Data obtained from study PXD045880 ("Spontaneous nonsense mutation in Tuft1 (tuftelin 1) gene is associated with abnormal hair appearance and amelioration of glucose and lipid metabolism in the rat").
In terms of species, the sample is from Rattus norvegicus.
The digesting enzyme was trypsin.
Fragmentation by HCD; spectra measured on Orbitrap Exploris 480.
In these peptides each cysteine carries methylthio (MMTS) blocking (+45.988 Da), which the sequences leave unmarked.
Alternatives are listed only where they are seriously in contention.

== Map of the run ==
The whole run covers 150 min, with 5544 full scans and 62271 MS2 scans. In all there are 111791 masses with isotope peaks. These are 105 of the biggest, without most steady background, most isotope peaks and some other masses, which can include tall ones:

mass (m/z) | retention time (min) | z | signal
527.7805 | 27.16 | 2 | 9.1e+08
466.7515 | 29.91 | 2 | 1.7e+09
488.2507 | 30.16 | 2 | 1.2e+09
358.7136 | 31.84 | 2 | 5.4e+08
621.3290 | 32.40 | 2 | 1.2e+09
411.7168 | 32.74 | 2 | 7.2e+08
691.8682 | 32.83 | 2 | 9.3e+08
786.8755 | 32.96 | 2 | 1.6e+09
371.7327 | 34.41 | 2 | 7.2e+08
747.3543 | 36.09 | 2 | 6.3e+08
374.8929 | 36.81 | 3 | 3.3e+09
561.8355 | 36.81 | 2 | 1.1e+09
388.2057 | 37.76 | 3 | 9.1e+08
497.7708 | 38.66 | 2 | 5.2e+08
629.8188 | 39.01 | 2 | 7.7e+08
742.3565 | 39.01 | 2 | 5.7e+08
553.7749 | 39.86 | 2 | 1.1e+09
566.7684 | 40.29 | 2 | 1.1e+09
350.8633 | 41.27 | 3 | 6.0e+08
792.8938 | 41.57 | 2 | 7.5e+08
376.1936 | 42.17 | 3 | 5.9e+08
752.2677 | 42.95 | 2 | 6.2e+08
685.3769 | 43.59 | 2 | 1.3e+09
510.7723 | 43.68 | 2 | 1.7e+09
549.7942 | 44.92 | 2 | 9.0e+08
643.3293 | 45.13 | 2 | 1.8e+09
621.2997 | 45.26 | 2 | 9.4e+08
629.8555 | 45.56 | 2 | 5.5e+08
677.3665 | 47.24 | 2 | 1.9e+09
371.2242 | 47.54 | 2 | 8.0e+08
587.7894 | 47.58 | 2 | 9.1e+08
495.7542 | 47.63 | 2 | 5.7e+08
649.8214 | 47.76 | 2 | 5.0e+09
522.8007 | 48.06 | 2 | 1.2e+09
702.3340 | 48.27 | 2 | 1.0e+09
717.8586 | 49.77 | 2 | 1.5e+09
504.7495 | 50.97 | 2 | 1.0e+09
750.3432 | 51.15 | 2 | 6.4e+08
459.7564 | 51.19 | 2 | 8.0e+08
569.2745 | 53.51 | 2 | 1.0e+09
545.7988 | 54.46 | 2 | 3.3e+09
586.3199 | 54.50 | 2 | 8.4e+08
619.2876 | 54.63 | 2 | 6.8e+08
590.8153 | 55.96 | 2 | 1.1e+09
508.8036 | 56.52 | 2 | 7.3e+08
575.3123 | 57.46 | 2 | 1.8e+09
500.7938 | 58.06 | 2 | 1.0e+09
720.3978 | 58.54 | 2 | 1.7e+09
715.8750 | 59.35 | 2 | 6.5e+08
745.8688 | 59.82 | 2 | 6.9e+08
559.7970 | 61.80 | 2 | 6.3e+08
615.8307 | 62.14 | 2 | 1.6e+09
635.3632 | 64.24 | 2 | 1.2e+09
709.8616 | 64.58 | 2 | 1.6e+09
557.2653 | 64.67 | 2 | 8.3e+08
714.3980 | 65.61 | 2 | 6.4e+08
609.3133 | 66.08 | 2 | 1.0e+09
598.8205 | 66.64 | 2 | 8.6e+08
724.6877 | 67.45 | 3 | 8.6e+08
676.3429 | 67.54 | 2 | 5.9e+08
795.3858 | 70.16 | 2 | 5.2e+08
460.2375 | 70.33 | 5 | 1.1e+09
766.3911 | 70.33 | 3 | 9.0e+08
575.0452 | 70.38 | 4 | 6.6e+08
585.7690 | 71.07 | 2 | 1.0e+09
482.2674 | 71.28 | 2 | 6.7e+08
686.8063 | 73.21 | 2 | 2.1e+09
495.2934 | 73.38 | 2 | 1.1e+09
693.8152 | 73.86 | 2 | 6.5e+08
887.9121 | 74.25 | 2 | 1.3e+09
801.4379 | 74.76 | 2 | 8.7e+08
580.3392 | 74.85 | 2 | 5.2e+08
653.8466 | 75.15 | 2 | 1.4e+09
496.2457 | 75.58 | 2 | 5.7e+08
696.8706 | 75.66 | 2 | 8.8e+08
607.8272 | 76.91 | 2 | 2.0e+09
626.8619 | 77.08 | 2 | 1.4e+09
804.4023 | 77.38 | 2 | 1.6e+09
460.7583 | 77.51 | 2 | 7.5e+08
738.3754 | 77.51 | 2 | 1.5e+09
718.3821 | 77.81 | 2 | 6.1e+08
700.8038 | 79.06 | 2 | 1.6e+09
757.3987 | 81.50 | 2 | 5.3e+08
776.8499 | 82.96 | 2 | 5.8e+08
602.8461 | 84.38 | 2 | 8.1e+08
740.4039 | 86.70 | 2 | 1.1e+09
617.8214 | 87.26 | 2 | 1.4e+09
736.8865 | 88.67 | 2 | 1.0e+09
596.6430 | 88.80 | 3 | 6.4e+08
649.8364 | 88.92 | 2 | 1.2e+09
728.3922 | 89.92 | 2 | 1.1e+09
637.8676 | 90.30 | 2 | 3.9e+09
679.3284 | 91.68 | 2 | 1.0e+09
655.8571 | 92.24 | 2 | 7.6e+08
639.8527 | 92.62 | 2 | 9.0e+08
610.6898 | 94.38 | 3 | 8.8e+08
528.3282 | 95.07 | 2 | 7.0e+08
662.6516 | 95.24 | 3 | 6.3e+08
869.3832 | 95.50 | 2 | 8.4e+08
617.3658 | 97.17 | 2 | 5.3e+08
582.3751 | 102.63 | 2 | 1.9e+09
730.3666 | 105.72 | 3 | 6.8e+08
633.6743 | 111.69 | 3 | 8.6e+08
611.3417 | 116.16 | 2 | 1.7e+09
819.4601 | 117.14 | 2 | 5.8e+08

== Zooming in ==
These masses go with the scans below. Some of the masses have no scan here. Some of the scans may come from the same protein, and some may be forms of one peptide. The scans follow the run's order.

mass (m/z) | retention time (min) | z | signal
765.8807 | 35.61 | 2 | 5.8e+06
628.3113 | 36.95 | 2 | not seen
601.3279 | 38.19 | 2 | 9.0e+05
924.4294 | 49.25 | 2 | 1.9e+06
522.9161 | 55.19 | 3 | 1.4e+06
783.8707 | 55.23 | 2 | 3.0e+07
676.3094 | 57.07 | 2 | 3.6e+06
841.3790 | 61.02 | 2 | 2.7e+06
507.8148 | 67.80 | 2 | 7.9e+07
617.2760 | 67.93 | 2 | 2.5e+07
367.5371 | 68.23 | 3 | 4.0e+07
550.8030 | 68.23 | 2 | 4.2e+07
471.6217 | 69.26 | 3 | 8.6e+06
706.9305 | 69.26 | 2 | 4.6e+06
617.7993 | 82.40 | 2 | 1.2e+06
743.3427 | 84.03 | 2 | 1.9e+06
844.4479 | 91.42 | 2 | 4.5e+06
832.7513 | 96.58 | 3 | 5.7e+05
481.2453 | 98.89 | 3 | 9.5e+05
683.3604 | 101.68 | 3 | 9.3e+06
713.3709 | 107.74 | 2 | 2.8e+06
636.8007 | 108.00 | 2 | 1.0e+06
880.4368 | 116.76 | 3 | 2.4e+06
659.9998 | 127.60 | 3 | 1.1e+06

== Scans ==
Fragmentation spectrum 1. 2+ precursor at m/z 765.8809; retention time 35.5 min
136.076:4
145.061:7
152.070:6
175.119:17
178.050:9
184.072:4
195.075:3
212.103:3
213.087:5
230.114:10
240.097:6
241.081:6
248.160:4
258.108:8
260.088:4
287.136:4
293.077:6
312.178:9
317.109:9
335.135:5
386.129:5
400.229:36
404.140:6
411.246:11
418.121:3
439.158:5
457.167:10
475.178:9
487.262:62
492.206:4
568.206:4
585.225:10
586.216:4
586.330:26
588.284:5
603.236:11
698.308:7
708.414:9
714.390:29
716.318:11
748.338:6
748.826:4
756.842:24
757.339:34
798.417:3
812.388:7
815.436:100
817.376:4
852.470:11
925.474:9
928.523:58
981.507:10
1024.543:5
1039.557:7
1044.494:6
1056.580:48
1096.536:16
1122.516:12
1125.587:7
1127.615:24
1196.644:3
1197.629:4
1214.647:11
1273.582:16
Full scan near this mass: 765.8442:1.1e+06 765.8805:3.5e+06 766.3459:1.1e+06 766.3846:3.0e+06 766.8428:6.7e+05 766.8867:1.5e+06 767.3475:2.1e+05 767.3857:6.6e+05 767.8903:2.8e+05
Annotation: y1+ +R 175.119, y3+ +PQ 400.229, y4+ +S 487.262, y5+ +V 586.330, y6+ +Q 714.390, y7+ +T 815.436, y8+ +I 928.523, y9+ +Q 1056.580, y10+ +A 1127.615, y11+ +S 1214.647, b2+ +GS 145.061, b4+ +GD 317.109, b5+ +S 404.140, b6+ +A 475.178, b7+ +Q 603.236, b8+ +I 716.318, b11+ +TQV 1044.494, y7-NH3+ 798.417, y9-NH3+ 1039.557, y11-H2O+ 1196.644, y11-NH3+ 1197.629, b3-H2O+ 184.072, b5-H2O+ 386.129, b6-H2O+ 457.167, b7-H2O+ 585.225, b7-NH3+ 586.216, b8-H2O+ 698.308, internal-TQ-H2O 212.103, internal-TQ 230.114, internal-SGD 260.088, internal-SAQ 287.136
Rank 1: GSGDSAQITQVSPQR (firm)
From: Integrin beta-3 (Itgb3, Q8R2H2)

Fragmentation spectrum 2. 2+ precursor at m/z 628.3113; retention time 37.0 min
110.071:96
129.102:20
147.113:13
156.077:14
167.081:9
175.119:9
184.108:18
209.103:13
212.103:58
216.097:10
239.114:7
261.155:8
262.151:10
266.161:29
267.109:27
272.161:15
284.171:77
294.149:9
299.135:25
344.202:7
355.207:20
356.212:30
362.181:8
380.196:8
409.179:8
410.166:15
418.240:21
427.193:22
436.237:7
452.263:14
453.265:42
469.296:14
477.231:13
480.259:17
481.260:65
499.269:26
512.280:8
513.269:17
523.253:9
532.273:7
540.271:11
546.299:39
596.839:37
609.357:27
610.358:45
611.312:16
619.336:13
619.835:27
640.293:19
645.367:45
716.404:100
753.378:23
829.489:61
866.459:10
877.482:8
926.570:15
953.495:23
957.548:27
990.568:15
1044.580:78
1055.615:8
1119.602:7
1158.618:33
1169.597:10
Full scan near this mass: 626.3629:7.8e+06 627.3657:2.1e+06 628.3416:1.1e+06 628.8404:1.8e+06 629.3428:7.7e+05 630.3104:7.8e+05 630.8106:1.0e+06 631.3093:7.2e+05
Annotation: y1+ +K 147.113, y2+ +N 261.155, y4+ +SE 477.231, y5+ +Y 640.293, y6+ +L 753.378, y7+ +L 866.459, y8+ +S 953.495, y1-H2O+ 129.102, y9-H2O++ 532.273
Rank 1: SSQSLLYSENK (good)
From: Ig-like domain-containing protein (Igkvl6, F1M1R0)
Probably mixed in: HEIIQTLQM[Oxidation]K [z=2] - b2+ 267.109, y2+ 294.149, b3+ 380.196, y7+ 877.482, y8+ 990.568, y9+ 1119.602

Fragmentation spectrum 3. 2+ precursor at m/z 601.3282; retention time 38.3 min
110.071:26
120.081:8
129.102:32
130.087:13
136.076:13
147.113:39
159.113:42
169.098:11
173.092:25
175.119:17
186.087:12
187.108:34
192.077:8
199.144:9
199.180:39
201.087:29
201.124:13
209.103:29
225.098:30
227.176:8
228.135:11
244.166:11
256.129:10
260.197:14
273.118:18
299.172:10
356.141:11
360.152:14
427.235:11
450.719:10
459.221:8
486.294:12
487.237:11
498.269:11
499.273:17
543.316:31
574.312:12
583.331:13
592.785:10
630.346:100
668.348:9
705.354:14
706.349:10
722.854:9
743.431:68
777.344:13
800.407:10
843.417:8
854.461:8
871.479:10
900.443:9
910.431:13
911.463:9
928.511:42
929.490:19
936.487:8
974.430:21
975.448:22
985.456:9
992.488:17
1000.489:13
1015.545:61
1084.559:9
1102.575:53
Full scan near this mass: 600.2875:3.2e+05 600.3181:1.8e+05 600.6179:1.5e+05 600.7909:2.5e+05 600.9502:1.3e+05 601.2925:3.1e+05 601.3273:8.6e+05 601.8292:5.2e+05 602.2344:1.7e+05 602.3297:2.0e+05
Annotation: y1+ +K 147.113, y2+ +I 260.197, y4+ +PE 486.294, y5+ +G 543.316, y6+ +S 630.346, y7+ +I 743.431, y8+ +Q 871.479, y9+ +G 928.511, y10+ +S 1015.545, y11+ +S 1102.575, b2+ +VS 187.108, b5+ +SGQ 459.221, y1-H2O+ 129.102, y1-NH3+ 130.087, y8-NH3+ 854.461, y10-H2O++ 499.273, y11-H2O+ 1084.559, b2-H2O+ 169.098, b3-H2O+ 256.129, a2+ 159.113, internal-GQ 186.087, internal-IS 201.124, internal-SGQ 273.118, internal-GQI 299.172, internal-SSGQ 360.152
Rank 1: VSSGQISGPEIK (firm)
From: AHNAK nucleoprotein (Ahnak, A0ABK0LFP9)

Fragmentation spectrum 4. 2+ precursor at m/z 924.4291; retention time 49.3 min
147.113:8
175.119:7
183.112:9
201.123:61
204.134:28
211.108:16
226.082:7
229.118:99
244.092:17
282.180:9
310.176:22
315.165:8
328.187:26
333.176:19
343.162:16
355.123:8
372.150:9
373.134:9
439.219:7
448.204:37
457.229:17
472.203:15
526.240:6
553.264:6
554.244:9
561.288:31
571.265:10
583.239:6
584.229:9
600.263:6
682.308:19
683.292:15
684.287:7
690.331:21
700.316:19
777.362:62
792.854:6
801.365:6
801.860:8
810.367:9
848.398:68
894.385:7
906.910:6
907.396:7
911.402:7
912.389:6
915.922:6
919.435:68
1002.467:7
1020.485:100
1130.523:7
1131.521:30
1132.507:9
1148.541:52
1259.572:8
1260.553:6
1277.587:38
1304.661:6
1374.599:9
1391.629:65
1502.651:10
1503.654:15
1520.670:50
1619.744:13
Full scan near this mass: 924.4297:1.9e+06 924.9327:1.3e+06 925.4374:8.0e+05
Annotation: y1+ +K 147.113, y2+ +G 204.134, y3+ +E 333.176, y4+ +D 448.204, y5+ +L 561.288, y6+ +E 690.331, y7+ +S 777.362, y8+ +A 848.398, y9+ +A 919.435, y10+ +T 1020.485, y11+ +Q 1148.541, y12+ +E 1277.587, y13+ +N 1391.629, y14+ +E 1520.670, y15+ +V 1619.744, y15++ 810.367, b2+ +EV 229.118, b3+ +V 328.187, b4+ +E 457.229, b6+ +NE 700.316, y3-H2O+ 315.165, y10-H2O+ 1002.467, y11-H2O+ 1130.523, y11-NH3+ 1131.521, y12-H2O+ 1259.572, y12-NH3+ 1260.553, y13-NH3+ 1374.599, y14-H2O+ 1502.651, y14-NH3+ 1503.654, y15-H2O++ 801.365, y15-NH3++ 801.860, b2-H2O+ 211.108, b3-H2O+ 310.176, b4-H2O+ 439.219, b5-H2O+ 553.264, b5-NH3+ 554.244, b6-H2O+ 682.308, b6-NH3+ 683.292, b8-H2O+ 911.402, b8-NH3+ 912.389, a2+ 201.123, prec-NH3++ 915.922, internal-EN-H2O 226.082, internal-EN 244.092, internal-VEN 343.162, internal-ENE-H2O 355.123, internal-NEQ 372.150, internal-ENE 373.134, internal-VENE 472.203
Rank 1: EVVENEQTAASELDEGK (firm)
From: Erythrocyte membrane protein band 4.1-like 2 (Epb41l2, A0A0G2K162)

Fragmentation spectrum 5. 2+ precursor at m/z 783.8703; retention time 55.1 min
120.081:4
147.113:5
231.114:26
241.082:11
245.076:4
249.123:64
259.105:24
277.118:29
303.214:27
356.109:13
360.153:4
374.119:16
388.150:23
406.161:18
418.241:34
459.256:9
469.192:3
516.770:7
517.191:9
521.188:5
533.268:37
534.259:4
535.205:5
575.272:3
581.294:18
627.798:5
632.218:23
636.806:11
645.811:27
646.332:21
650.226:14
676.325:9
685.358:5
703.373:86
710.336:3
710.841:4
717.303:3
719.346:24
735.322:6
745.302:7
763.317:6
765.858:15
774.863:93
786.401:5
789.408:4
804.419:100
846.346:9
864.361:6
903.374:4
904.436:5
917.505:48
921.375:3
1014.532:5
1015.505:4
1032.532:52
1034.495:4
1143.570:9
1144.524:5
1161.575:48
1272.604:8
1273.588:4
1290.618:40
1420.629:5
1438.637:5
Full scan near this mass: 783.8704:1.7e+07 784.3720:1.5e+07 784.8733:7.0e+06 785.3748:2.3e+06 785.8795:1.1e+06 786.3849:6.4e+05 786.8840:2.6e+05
Annotation: y1+ +K 147.113, y2+ +R 303.214, y3+ +D 418.241, y4+ +D 533.268, y6+ +GI 703.373, y7+ +T 804.419, y8+ +L 917.505, y8++ 459.256, y9+ +D 1032.532, y9++ 516.770, y10+ +E 1161.575, y10++ 581.294, y11+ +E 1290.618, y11++ 645.811, y12++ +F 719.346, b2+ +EF 277.118, b3+ +E 406.161, b4+ +E 535.205, b5+ +D 650.226, b6+ +L 763.317, b7+ +T 864.361, b12+ 1420.629, y6-H2O+ 685.358, y9-NH3+ 1015.505, y10-H2O+ 1143.570, y11-H2O+ 1272.604, y11-NH3+ 1273.588, y11-H2O++ 636.806, y12-H2O++ 710.336, b2-H2O+ 259.105, b3-H2O+ 388.150, b4-H2O+ 517.191, b5-H2O+ 632.218, b6-H2O+ 745.302, b7-H2O+ 846.346, b8-H2O+ 903.374, a2+ 249.123, a6+ 735.322, prec-H2O++ 774.863, internal-ED 245.076, internal-EED-H2O 356.109, internal-EED 374.119, internal-FEED 521.188, imm F 120.081, y12-H2O++ isotope 710.841
Rank 1: EFEEDLTGIDDRK (firm)
From: Retinol-binding protein 1 (Rbp1, P02696)

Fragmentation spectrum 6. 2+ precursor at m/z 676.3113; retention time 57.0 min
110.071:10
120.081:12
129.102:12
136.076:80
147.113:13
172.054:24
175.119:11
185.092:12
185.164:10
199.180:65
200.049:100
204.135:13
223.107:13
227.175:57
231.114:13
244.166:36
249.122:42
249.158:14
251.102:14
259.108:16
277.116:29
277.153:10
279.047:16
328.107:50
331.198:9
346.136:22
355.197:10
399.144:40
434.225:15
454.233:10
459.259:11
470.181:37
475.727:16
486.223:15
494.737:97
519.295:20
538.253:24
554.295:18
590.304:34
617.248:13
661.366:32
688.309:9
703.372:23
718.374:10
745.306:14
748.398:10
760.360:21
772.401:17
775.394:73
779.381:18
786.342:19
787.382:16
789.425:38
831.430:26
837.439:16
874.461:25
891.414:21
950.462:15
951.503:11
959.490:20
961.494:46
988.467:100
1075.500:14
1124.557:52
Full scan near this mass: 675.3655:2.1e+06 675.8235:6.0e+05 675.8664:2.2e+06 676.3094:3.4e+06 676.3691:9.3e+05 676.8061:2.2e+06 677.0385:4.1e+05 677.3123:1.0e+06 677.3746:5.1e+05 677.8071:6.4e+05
Annotation: y1+ +R 175.119, y6+ 779.381, a2+ 185.092, imm F 120.081
Rank 1: DPSSWSNQFQR (tentative); else ECIQQLAENTR isolated at M+1 (speculative)
The fragments do not clearly separate these candidates.
From: Partitioning defective 3 homolog (Pard3, Q9Z340), if the peptide is right

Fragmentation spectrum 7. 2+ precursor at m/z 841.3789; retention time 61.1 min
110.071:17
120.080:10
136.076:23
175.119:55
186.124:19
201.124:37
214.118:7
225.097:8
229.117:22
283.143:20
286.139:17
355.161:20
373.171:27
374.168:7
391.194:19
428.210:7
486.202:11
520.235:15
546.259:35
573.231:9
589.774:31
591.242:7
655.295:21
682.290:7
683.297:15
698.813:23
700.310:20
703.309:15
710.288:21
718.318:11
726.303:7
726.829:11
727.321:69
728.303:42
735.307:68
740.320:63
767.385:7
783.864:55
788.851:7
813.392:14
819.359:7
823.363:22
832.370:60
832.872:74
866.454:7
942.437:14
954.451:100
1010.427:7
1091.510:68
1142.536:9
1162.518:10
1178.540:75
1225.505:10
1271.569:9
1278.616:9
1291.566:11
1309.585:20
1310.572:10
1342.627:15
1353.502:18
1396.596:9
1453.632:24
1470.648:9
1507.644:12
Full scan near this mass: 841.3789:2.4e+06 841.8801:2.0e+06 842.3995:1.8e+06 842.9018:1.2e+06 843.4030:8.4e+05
Annotation: y1+ +R 175.119, y3+ +TD 391.194, y4+ +E 520.235, y5+ +Y 683.297, y6+ +G 740.320, y8+ +LT 954.451, y9+ +H 1091.510, y9++ 546.259, y10+ +S 1178.540, y10++ 589.774, y11+ +M 1309.585, y11++ 655.295, y12++ +S 698.813, y13+ +G 1453.632, y13++ 727.321, y14++ +L 783.864, b2+ +DL 229.117, b3+ +G 286.139, b4+ +S 373.171, b6+ +MS 591.242, b7+ +H 728.303, b9+ +LT 942.437, b11+ +GY 1162.518, b12+ +E 1291.566, b14+ +TD 1507.644, y3-NH3+ 374.168, y13-H2O++ 718.318, b4-H2O+ 355.161, b5-H2O+ 486.202, b6-H2O+ 573.231, b7-H2O+ 710.288, a2+ 201.124, a7+ 700.310, prec-H2O++ 832.370, prec-NH3++ 832.872, internal-SH 225.097, imm H 110.071, imm Y 136.076
Rank 1: DLGSMSHLTGYETDR (firm)
From: Ubiquinone biosynthesis monooxygenase COQ6, mitochondrial (Coq6, Q68FU7)

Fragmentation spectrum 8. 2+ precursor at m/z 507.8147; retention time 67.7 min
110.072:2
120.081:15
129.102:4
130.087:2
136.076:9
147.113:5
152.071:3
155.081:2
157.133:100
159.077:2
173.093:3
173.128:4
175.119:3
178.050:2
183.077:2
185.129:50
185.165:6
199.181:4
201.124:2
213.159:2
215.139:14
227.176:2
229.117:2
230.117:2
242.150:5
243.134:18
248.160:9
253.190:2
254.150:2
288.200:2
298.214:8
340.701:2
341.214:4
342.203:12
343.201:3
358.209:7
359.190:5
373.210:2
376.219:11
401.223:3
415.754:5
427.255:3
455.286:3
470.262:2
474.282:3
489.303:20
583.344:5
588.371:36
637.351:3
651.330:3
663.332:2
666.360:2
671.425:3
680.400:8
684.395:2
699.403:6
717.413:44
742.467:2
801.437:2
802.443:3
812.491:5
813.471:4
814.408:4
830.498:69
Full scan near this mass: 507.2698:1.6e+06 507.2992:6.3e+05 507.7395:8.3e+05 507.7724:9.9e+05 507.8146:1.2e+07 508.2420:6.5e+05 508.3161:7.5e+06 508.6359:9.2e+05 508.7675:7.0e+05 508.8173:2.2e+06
Annotation: y1+ +K 147.113, y2+ +T 248.160, y3+ +Q 376.219, y4+ +L 489.303, y5+ +V 588.371, y6+ +E 717.413, y7+ +L 830.498, y7++ 415.754, b2+ +AI 185.129, b3+ +L 298.214, b4+ +E 427.255, y1-H2O+ 129.102, y1-NH3+ 130.087, y3-H2O+ 358.209, y3-NH3+ 359.190, y6-H2O+ 699.403, y7-H2O+ 812.491, y7-NH3+ 813.471, a2+ 157.133, internal-VL-CO 185.165, internal-IL-CO 199.181, internal-EV-CO 201.124, internal-VL 213.159, internal-LE-CO 215.139, internal-IL 227.176, internal-EV 229.117, internal-LQ 242.150, internal-LE 243.134, internal-LEV 342.203, internal-ILEV 455.286, internal-EVLQ 470.262
Rank 1: AILEVLQTK (firm)
From: Triokinase/FMN cyclase (Tkfc, Q4KLZ6)

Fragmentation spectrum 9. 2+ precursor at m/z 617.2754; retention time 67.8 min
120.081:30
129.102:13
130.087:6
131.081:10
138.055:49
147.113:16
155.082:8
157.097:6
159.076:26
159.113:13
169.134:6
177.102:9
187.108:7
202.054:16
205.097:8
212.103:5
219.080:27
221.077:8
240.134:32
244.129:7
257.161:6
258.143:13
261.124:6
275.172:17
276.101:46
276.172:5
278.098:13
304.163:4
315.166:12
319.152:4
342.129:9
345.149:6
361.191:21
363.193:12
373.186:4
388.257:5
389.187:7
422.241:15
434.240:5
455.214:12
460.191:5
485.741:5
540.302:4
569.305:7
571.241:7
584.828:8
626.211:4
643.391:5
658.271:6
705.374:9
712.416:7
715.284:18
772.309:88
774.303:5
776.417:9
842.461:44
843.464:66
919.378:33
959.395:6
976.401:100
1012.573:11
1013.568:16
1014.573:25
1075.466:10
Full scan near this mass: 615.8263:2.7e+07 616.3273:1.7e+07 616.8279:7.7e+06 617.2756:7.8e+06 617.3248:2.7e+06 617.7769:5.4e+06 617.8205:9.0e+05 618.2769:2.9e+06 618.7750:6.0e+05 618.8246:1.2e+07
Annotation: y1+ +K 147.113, y2+ +Q 275.172, y3+ +F 422.241, y4+ +C 571.241, y5+ +S 658.271, y6+ +G 715.284, y7+ +G 772.309, y8+ +F 919.378, y8++ 460.191, y9+ +G 976.401, y10+ +V 1075.466, b2+ +AS 159.076, b3+ +V 258.143, b4+ +G 315.166, y1-H2O+ 129.102, y1-NH3+ 130.087, y2-H2O+ 257.161, b3-H2O+ 240.134, a2+ 131.081, internal-VG 157.097, internal-SV-CO 159.113, internal-GF-CO 177.102, internal-SV 187.108, internal-GF 205.097, internal-SVG 244.129, internal-VGF 304.163, imm F 120.081
Rank 1: ASVGFGGSCFQK (firm)
From: a variant or close relative of UDP-glucose 6-dehydrogenase (Ugdh, O70199)
Probably mixed in: AM[Oxidation]GLPEDLIQK [z=2] - b2+ 219.080, b3+ 276.101, y3+ 388.257, b4+ 389.187, y7+ 842.461, y9+ 1012.573

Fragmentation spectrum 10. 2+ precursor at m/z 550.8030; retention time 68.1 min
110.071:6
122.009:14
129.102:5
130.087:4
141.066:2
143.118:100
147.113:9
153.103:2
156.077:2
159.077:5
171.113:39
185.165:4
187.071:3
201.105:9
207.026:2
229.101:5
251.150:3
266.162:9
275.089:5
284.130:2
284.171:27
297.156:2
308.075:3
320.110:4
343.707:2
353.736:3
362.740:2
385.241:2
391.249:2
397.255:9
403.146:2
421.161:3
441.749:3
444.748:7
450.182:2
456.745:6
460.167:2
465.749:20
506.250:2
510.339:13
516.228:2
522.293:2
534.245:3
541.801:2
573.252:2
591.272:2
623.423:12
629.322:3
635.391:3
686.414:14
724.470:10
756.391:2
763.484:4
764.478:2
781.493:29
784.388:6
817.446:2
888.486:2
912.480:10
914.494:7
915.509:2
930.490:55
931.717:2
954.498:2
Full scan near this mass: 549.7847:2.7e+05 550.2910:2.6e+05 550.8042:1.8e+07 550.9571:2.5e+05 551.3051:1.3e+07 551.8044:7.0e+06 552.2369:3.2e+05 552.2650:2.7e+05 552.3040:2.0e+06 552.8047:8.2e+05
Annotation: y1+ +K 147.113, y2+ +H 284.171, y3+ +I 397.255, y4+ +L 510.339, y5+ +I 623.423, y6+ +T 724.470, y6++ 362.740, y7+ +G 781.493, y7++ 391.249, y8+ +C 930.490, y8++ 465.749, y9++ +L 522.293, b2+ +GL 171.113, b3+ +C 320.110, b9+ 954.498, y1-H2O+ 129.102, y1-NH3+ 130.087, y2-H2O+ 266.162, y6-H2O++ 353.736, y7-H2O+ 763.484, y8-H2O+ 912.480, y8-H2O++ 456.745, b2-H2O+ 153.103, b5-H2O+ 460.167, b6-H2O+ 573.252, a2+ 143.118, prec-H2O++ 541.801, internal-GT-H2O 141.066, internal-GT 159.077, internal-CG 207.026, internal-IH 251.150, internal-CGT 308.075, internal-GTIL 385.241, internal-LCGT 421.161, imm H 110.071
Rank 1: GLCGTILIHK (firm)
From: Triokinase/FMN cyclase (Tkfc, Q4KLZ6)

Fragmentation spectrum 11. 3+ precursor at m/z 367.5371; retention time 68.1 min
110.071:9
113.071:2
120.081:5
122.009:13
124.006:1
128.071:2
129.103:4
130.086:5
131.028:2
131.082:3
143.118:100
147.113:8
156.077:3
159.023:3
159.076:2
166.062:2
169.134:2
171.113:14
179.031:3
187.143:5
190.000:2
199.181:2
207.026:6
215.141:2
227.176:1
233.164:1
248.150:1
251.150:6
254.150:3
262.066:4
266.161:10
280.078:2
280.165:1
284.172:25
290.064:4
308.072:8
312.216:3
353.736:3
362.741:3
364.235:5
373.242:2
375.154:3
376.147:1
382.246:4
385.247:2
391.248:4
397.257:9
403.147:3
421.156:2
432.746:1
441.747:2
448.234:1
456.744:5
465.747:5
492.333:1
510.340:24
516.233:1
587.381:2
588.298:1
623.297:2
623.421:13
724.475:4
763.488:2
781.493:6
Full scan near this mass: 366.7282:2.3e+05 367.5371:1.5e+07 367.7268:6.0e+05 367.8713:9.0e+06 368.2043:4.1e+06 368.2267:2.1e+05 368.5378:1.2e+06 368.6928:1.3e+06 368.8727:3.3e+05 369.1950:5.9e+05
Same neutral mass as scan 10, in a different charge state and at about the same time. Shared peaks include that scan's y3+, y4+, y5+, y6+, y6++, y7+, y7++ and y8++.
Annotation: y1+ +K 147.113, y2+ +H 284.172, y3+ +I 397.257, y4+ +L 510.340, y5+ +I 623.421, y5++ 312.216, y6+ +T 724.475, y6++ 362.741, y7+ +G 781.493, y7++ 391.248, y8++ +C 465.747, b2+ +GL 171.113, y1-H2O+ 129.103, y1-NH3+ 130.086, y2-H2O+ 266.161, y6-H2O++ 353.736, y7-H2O+ 763.488, y7-H2O++ 382.246, y8-H2O++ 456.744, a2+ 143.118, internal-GT-CO 131.082, internal-GT 159.076, internal-CG-CO 179.031, internal-TI-CO 187.143, internal-IL-CO 199.181, internal-CG 207.026, internal-TI 215.141, internal-IL 227.176, internal-IH 251.150, internal-CGT-H2O 290.064, internal-CGT 308.072, internal-LIH 364.235, internal-GTIL 385.247, internal-LCGT 421.156, imm H 110.071
Rank 1: GLCGTILIHK (firm)
From: Triokinase/FMN cyclase (Tkfc, Q4KLZ6)

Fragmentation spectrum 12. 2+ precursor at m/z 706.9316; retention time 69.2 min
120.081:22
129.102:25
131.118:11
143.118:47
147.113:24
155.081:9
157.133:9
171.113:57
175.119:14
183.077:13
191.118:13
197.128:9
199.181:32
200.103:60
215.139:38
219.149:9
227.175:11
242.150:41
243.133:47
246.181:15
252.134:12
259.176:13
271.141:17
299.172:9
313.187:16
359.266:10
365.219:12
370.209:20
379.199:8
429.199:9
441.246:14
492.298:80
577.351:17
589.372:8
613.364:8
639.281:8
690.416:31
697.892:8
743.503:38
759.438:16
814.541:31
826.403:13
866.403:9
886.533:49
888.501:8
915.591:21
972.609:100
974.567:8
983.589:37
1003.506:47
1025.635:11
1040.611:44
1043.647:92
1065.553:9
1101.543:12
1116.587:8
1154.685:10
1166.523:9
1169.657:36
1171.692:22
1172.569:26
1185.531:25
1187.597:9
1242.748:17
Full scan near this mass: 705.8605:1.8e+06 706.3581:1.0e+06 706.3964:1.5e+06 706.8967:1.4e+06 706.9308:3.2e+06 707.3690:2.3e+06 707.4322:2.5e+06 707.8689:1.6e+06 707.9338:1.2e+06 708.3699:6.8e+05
Annotation: y1+ +K 147.113, y2+ +V 246.181, y3+ +I 359.266, y7+ 743.503, y8+ +A 814.541, y9+ +T 915.591, y10+ +G 972.609, y11+ +A 1043.647, y13+ +AQ 1242.748, b2+ +AV 171.113, b3+ +A 242.150, b4+ +Q 370.209, b5+ +A 441.246, y1-H2O+ 129.102, y11-H2O+ 1025.635, y12-NH3+ 1154.685, y12-H2O++ 577.351, y13-NH3++ 613.364, a2+ 143.118, internal-AQA 271.141, internal-VAQ 299.172
Rank 1: AVAQAGTAGTLLIVK (firm)
From: Triokinase/FMN cyclase (Tkfc, Q4KLZ6)
Probably mixed in: LEEGPPVTTVLTR [z=2] - y1+ 175.119, b2+ 243.133, b4+ 429.199, y6+ 690.416, y8+ 886.533, y9+ 983.589, y10+ 1040.611, y11+ 1169.657

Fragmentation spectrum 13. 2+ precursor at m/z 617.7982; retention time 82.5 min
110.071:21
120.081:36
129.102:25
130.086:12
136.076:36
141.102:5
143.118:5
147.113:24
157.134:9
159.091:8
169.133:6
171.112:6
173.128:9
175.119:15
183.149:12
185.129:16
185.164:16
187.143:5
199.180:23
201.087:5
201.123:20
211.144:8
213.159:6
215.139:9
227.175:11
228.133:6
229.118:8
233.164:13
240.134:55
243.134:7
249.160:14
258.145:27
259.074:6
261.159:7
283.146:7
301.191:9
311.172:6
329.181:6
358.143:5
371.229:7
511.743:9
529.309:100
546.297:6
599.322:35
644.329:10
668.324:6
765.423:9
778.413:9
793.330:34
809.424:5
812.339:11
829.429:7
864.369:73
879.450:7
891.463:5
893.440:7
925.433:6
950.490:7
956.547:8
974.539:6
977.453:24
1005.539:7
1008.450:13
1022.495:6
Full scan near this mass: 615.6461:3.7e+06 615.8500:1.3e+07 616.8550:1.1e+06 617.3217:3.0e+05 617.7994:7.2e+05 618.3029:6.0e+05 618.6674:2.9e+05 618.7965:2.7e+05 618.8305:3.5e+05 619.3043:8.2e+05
Annotation: y1+ +R 175.119, y5+ 529.309, y6+ +D 644.329, y7+ +C 793.330, y8+ +A 864.369, y9+ +L 977.453, b3+ +GSL 258.145, b4+ +L 371.229, b3-H2O+ 240.134
Rank 1: GSLLACDPGLSR (firm)
From: Integrin subunit alpha L (Itgal, F1LP44)

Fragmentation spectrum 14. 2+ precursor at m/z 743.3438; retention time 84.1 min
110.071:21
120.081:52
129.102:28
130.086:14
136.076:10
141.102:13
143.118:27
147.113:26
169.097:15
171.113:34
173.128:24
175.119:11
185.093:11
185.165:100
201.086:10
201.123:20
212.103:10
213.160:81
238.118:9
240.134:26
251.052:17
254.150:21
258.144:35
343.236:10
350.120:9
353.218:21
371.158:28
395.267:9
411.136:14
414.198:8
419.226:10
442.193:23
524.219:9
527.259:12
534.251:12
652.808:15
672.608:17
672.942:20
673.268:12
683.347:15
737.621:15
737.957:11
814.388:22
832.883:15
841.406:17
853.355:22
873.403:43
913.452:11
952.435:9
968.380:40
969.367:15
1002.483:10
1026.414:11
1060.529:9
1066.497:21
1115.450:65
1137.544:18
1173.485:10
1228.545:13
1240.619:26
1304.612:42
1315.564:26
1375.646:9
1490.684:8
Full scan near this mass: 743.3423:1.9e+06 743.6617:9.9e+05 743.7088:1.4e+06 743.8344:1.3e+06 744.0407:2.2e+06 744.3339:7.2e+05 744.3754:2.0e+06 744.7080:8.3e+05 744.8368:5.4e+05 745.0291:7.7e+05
Annotation: y1+ +K 147.113, y3+ +CD 411.136, y4+ +I 524.219, y7+ +SNQ 853.355, y8+ +D 968.380, y9+ +F 1115.450, y11+ +SL 1315.564, b2+ +VA 171.113, b3+ +S 258.144, y1-H2O+ 129.102, y1-NH3+ 130.086, b3-H2O+ 240.134, b4-H2O+ 353.218, a2+ 143.118, internal-ASLF 419.226, imm F 120.081
Rank 1: VASLFDSNQICDK (firm)
From: RCG25289 (Epm2aip1, A6I3J2)

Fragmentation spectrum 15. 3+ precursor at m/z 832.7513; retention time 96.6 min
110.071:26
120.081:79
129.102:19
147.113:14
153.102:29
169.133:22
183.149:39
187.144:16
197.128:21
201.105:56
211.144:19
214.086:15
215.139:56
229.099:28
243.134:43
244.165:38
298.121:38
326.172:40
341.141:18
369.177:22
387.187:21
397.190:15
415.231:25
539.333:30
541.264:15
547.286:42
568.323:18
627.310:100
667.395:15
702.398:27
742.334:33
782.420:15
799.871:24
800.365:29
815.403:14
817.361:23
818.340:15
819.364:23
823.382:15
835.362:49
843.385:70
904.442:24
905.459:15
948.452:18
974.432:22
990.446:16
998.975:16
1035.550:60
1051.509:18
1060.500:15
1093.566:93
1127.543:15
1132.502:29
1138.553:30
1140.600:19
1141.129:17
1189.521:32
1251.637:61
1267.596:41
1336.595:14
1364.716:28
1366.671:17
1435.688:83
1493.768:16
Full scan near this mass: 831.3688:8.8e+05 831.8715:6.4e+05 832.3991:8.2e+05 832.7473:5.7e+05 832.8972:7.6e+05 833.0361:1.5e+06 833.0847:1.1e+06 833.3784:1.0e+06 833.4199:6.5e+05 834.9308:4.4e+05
Annotation: y1+ +K 147.113, y6+ 568.323, y7+ +V 667.395, y8+ +D 782.420, y11+ +PDV 1093.566, y11++ 547.286, y13+ +GT 1251.637, y14+ +I 1364.716, y15+ +E 1493.768, y19++ 948.452, y20++ +T 998.975, y23++ +GSI 1127.543, b2+ +IE 243.134, b4+ +GS 387.187, b11+ 1132.502, y1-H2O+ 129.102, b4-H2O+ 369.177, a2+ 215.139, imm H 110.071
Rank 1: IEGSITGPCVEIGTPDVDVHGLGGK (good)
From: AHNAK nucleoprotein (Ahnak, A0ABK0LFP9)

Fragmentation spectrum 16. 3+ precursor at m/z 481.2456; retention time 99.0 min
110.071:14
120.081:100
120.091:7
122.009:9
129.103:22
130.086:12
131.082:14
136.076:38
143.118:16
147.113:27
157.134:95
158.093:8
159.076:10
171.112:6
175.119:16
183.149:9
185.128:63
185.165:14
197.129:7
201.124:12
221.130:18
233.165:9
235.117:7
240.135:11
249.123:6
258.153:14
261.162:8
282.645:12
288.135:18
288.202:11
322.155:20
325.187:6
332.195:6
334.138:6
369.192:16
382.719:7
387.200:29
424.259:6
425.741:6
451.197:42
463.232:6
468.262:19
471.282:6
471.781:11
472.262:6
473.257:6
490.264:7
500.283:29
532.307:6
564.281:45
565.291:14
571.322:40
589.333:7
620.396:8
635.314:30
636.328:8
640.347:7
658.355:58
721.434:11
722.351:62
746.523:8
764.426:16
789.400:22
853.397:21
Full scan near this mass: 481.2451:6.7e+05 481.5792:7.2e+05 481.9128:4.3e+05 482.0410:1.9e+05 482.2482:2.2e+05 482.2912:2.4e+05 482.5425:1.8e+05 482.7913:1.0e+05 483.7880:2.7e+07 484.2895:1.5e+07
Annotation: y1+ +R 175.119, y2+ +M[Oxidation] 322.155, y3+ +E 451.197, y4+ +L 564.281, y4++ 282.645, y5+ +A 635.314, y6+ +S 722.351, y7+ +M 853.397, b2+ +AL 185.128, b6+ 589.333, y1-NH3+ 158.093, y3-CH4SO+ 387.200, y4-CH4SO+ 500.283, y6-CH4SO+ 658.355, b5-H2O+ 424.259, b6-H2O+ 571.322, b8-H2O+ 789.400, a2+ 157.134, internal-GT-CO 131.082, internal-GT 159.076, internal-TF-CO 221.130, internal-TF 249.123, imm F 120.081
Rank 1: ALVGTFMSALEM[Oxidation]R (firm)
From: Triokinase/FMN cyclase (Tkfc, Q4KLZ6)

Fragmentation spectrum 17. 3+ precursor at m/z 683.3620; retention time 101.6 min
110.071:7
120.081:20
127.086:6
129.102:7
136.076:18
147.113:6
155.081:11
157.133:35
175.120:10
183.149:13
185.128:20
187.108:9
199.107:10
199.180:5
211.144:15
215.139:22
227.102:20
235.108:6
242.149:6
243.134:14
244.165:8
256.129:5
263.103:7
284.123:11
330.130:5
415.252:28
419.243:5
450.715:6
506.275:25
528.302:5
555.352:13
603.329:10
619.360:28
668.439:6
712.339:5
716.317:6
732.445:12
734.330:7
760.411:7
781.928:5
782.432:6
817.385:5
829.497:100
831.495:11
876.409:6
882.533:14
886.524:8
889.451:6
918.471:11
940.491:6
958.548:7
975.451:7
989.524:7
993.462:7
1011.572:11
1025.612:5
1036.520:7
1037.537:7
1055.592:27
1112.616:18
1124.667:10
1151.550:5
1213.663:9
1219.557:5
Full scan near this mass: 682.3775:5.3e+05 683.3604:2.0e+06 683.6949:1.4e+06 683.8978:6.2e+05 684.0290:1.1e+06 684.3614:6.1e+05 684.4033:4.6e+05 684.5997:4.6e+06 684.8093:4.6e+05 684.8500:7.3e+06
Annotation: y1+ +R 175.120, y3+ +LM 419.243, y4+ +S 506.275, y5+ +I 619.360, y6+ +L 732.445, y7+ +P 829.497, y7++ 415.252, y8+ +E 958.548, y9+ +P 1055.592, y9++ 528.302, y10+ +G 1112.616, y11+ +T 1213.663, b2+ +AL 185.128, b3+ +G 242.149, b12+ 993.462, b14+ +PE 1219.557, b10-H2O+ 817.385, b12-H2O+ 975.451, a2+ 157.133, internal-GP-CO 127.086, internal-GP 155.081, internal-PL-CO 183.149, internal-PE-CO 199.107, internal-PL 211.144, internal-PE 227.102, internal-TGP 256.129, internal-GPE 284.123, imm Y 136.076
Rank 1: ALGGASGGYTTGPEPLISLMR (good)
From: Glycine C-acetyltransferase (Gcat, A0ABK0M2J0)

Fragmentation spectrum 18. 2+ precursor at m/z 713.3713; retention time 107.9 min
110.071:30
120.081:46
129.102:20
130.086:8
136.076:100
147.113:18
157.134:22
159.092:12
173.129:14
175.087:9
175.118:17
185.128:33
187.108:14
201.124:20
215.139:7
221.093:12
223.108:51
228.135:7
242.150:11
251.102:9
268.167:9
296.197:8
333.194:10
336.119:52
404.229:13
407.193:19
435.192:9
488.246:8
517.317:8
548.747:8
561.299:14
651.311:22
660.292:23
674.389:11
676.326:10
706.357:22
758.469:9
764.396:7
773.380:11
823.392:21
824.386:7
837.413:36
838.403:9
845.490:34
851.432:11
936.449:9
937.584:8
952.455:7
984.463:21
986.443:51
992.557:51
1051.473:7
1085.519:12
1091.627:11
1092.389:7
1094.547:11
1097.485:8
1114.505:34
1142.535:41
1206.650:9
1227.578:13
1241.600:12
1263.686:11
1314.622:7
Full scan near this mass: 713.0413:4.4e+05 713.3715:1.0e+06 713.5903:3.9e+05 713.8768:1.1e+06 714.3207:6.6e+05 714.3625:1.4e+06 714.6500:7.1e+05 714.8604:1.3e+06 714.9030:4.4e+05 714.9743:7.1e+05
Relative to scan 16, this peptide measures about 15.99 Da lighter. Recurring here: scan 16's b2+ and y1+. Moved by the same mass: that scan's y6+ to 706.357.
Annotation: y1+ +R 175.118, y6+ 706.357, y8+ +FM 984.463, y9+ +T 1085.519, y10+ +G 1142.535, y11+ +V 1241.600, b2+ +AL 185.128, a2+ 157.134, imm F 120.081
Rank 1: ALVGTFMSALEMR (firm)
From: Triokinase/FMN cyclase (Tkfc, Q4KLZ6)

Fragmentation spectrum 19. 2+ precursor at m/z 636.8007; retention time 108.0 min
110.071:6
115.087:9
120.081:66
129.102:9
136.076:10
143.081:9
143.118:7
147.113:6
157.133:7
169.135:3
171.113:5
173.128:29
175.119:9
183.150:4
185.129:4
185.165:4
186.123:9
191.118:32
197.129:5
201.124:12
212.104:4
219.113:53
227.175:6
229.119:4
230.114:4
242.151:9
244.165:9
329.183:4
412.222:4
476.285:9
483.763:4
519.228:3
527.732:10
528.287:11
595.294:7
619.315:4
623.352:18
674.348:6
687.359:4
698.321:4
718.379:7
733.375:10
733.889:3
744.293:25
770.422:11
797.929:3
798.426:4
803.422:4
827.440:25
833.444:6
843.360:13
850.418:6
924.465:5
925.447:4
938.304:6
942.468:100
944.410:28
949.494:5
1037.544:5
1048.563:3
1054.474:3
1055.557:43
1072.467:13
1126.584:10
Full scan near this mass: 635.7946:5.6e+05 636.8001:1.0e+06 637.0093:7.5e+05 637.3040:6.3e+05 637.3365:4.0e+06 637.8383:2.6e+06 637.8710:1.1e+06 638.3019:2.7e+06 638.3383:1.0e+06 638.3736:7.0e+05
Annotation: y1+ +R 175.119, y4+ +SWF 595.294, y5+ +C 744.293, y6+ +V 843.360, y7+ +T 944.410, y8+ +Q 1072.467, b2+ +SL 201.124, b3+ +Q 329.183, y8-H2O+ 1054.474, y8-H2O++ 527.732, b4-H2O+ 412.222, a2+ 173.128, imm F 120.081
Rank 1: SLQTVCSWFR (firm)
From: Ufm1-specific protease 2 (Ufsp2, Q5XIB4)
Probably mixed in: FALDGFFSTIR [z=2] - b2+ 219.113, y4+ 476.285, y5+ 623.352, y6+ 770.422, y7+ 827.440, y8+ 942.468, y9+ 1055.557, y10+ 1126.584

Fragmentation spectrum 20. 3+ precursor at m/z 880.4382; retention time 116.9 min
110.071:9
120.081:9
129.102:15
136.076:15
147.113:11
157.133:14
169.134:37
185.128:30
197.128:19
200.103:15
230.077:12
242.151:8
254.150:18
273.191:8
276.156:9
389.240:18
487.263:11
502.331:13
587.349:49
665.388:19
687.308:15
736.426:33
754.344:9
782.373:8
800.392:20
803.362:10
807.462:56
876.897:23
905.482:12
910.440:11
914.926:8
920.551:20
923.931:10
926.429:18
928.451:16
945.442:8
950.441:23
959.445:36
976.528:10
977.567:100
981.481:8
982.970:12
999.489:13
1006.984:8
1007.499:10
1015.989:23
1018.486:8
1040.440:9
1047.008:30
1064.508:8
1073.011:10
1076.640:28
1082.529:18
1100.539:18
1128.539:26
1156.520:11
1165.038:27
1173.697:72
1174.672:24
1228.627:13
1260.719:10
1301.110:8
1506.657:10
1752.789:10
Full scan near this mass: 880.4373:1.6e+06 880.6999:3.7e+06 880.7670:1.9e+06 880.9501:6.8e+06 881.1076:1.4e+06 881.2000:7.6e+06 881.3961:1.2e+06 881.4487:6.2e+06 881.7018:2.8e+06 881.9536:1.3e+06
Annotation: y5+ 487.263, y9+ 905.482, y10+ +A 976.528, y14+ 1506.657, y15++ +V 803.362, y16+ +F 1752.789, y16++ 876.897, y17++ +V 926.429, y18++ +L 982.970, y19++ +A 1018.486, y20++ +G 1047.008, y21++ +Y 1128.539, b2+ +LA 185.128, y13-H2O++ 687.308, a2+ 157.133, internal-GAL 242.151, imm H 110.071, imm F 120.081, imm Y 136.076
Rank 1: LAAQYGALVFVDECHATGFLGPTGR (good)
From: Glycine C-acetyltransferase (Gcat, A0ABK0M2J0)

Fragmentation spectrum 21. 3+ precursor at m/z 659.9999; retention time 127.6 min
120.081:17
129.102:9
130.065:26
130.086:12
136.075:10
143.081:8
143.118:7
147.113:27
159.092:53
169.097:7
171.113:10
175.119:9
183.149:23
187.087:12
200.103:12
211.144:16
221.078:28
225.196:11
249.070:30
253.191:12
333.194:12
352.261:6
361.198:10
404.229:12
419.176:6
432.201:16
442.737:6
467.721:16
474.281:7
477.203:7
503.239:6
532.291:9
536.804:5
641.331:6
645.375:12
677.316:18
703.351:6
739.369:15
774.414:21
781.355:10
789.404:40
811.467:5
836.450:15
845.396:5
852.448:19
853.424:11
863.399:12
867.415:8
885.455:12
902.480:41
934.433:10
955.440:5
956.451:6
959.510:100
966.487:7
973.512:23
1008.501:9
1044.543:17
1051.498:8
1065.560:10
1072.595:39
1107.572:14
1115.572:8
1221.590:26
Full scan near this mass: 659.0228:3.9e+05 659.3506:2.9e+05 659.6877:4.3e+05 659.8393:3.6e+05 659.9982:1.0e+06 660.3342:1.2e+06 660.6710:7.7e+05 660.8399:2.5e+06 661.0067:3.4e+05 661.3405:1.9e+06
Annotation: y1+ +K 147.113, y2+ +W 333.194, y3+ +A 404.229, y4+ +Q 532.291, y5+ +L 645.375, y6+ +E 774.414, y7+ +Q 902.480, y8+ +A 973.512, y9+ +A 1044.543, y10+ +A 1115.572, b4+ 477.203, b6+ +SL 677.316, b7+ +W 863.399, b8+ +A 934.433, y1-H2O+ 129.102, y1-NH3+ 130.086, y7-NH3+ 885.455, y7-H2O++ 442.737, b7-H2O+ 845.396, imm W 159.092
Rank 1: TM[Oxidation]LDSLWAAAQELQAWK (firm)
From: Triokinase/FMN cyclase (Tkfc, Q4KLZ6)
Probably mixed in: VCIGLEWLWR [z=2] - y1+ 175.119, y2+ 361.198, b4+ 419.176, y3+ 474.281, y5+ 789.404, y7+ 959.510, y8+ 1072.595, y9+ 1221.590

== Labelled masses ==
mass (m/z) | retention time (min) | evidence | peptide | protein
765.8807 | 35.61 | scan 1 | GSGDSAQITQVSPQR | Itgb3
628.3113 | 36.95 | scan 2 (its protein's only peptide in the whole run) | SSQSLLYSENK | Igkvl6 (rests on one peptide)
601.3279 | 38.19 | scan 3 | VSSGQISGPEIK | Ahnak
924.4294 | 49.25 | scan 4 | EVVENEQTAASELDEGK | Epb41l2
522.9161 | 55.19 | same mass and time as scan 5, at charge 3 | EFEEDLTGIDDRK | Rbp1
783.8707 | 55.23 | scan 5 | EFEEDLTGIDDRK | Rbp1
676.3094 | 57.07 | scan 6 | DPSSWSNQFQR (uncertain) | Pard3, if the peptide is right
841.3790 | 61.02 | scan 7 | DLGSMSHLTGYETDR | Coq6
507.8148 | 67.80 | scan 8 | AILEVLQTK | Tkfc
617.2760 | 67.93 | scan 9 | ASVGFGGSCFQK | a variant or close relative of Ugdh
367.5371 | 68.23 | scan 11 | GLCGTILIHK | Tkfc
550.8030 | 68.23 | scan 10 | GLCGTILIHK | Tkfc
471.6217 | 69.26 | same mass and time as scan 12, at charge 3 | AVAQAGTAGTLLIVK | Tkfc
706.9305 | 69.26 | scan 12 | AVAQAGTAGTLLIVK | Tkfc
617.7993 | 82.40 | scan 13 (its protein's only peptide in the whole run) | GSLLACDPGLSR | Itgal (rests on one peptide)
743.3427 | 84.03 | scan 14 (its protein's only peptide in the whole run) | VASLFDSNQICDK | Epm2aip1 (rests on one peptide)
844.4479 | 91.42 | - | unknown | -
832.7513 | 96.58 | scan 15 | IEGSITGPCVEIGTPDVDVHGLGGK | Ahnak
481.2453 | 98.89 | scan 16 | ALVGTFMSALEM[Oxidation]R | Tkfc
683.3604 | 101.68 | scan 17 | ALGGASGGYTTGPEPLISLMR | Gcat
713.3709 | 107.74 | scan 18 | ALVGTFMSALEMR | Tkfc
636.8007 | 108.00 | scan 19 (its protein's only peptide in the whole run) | SLQTVCSWFR | Ufsp2 (rests on one peptide)
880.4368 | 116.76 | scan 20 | LAAQYGALVFVDECHATGFLGPTGR | Gcat
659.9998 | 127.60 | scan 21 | TM[Oxidation]LDSLWAAAQELQAWK | Tkfc

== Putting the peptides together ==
- Scans 3 and 15: 2 peptides of AHNAK nucleoprotein (Ahnak, A0ABK0LFP9). These scans cover residues 446-470 and 5308-5319 of its 5678 residues.
- Scans 8, 10, 11, 12, 16, 18 and 21: 5 peptides of Triokinase/FMN cyclase (Tkfc, Q4KLZ6). These scans cover residues 95-109, 153-162, 298-310, 494-510 and 568-576 of its 578 residues.
- Scans 17 and 20: 2 peptides of Glycine C-acetyltransferase (Gcat, A0ABK0M2J0). These scans cover residues 217-241 and 263-283 of its 420 residues.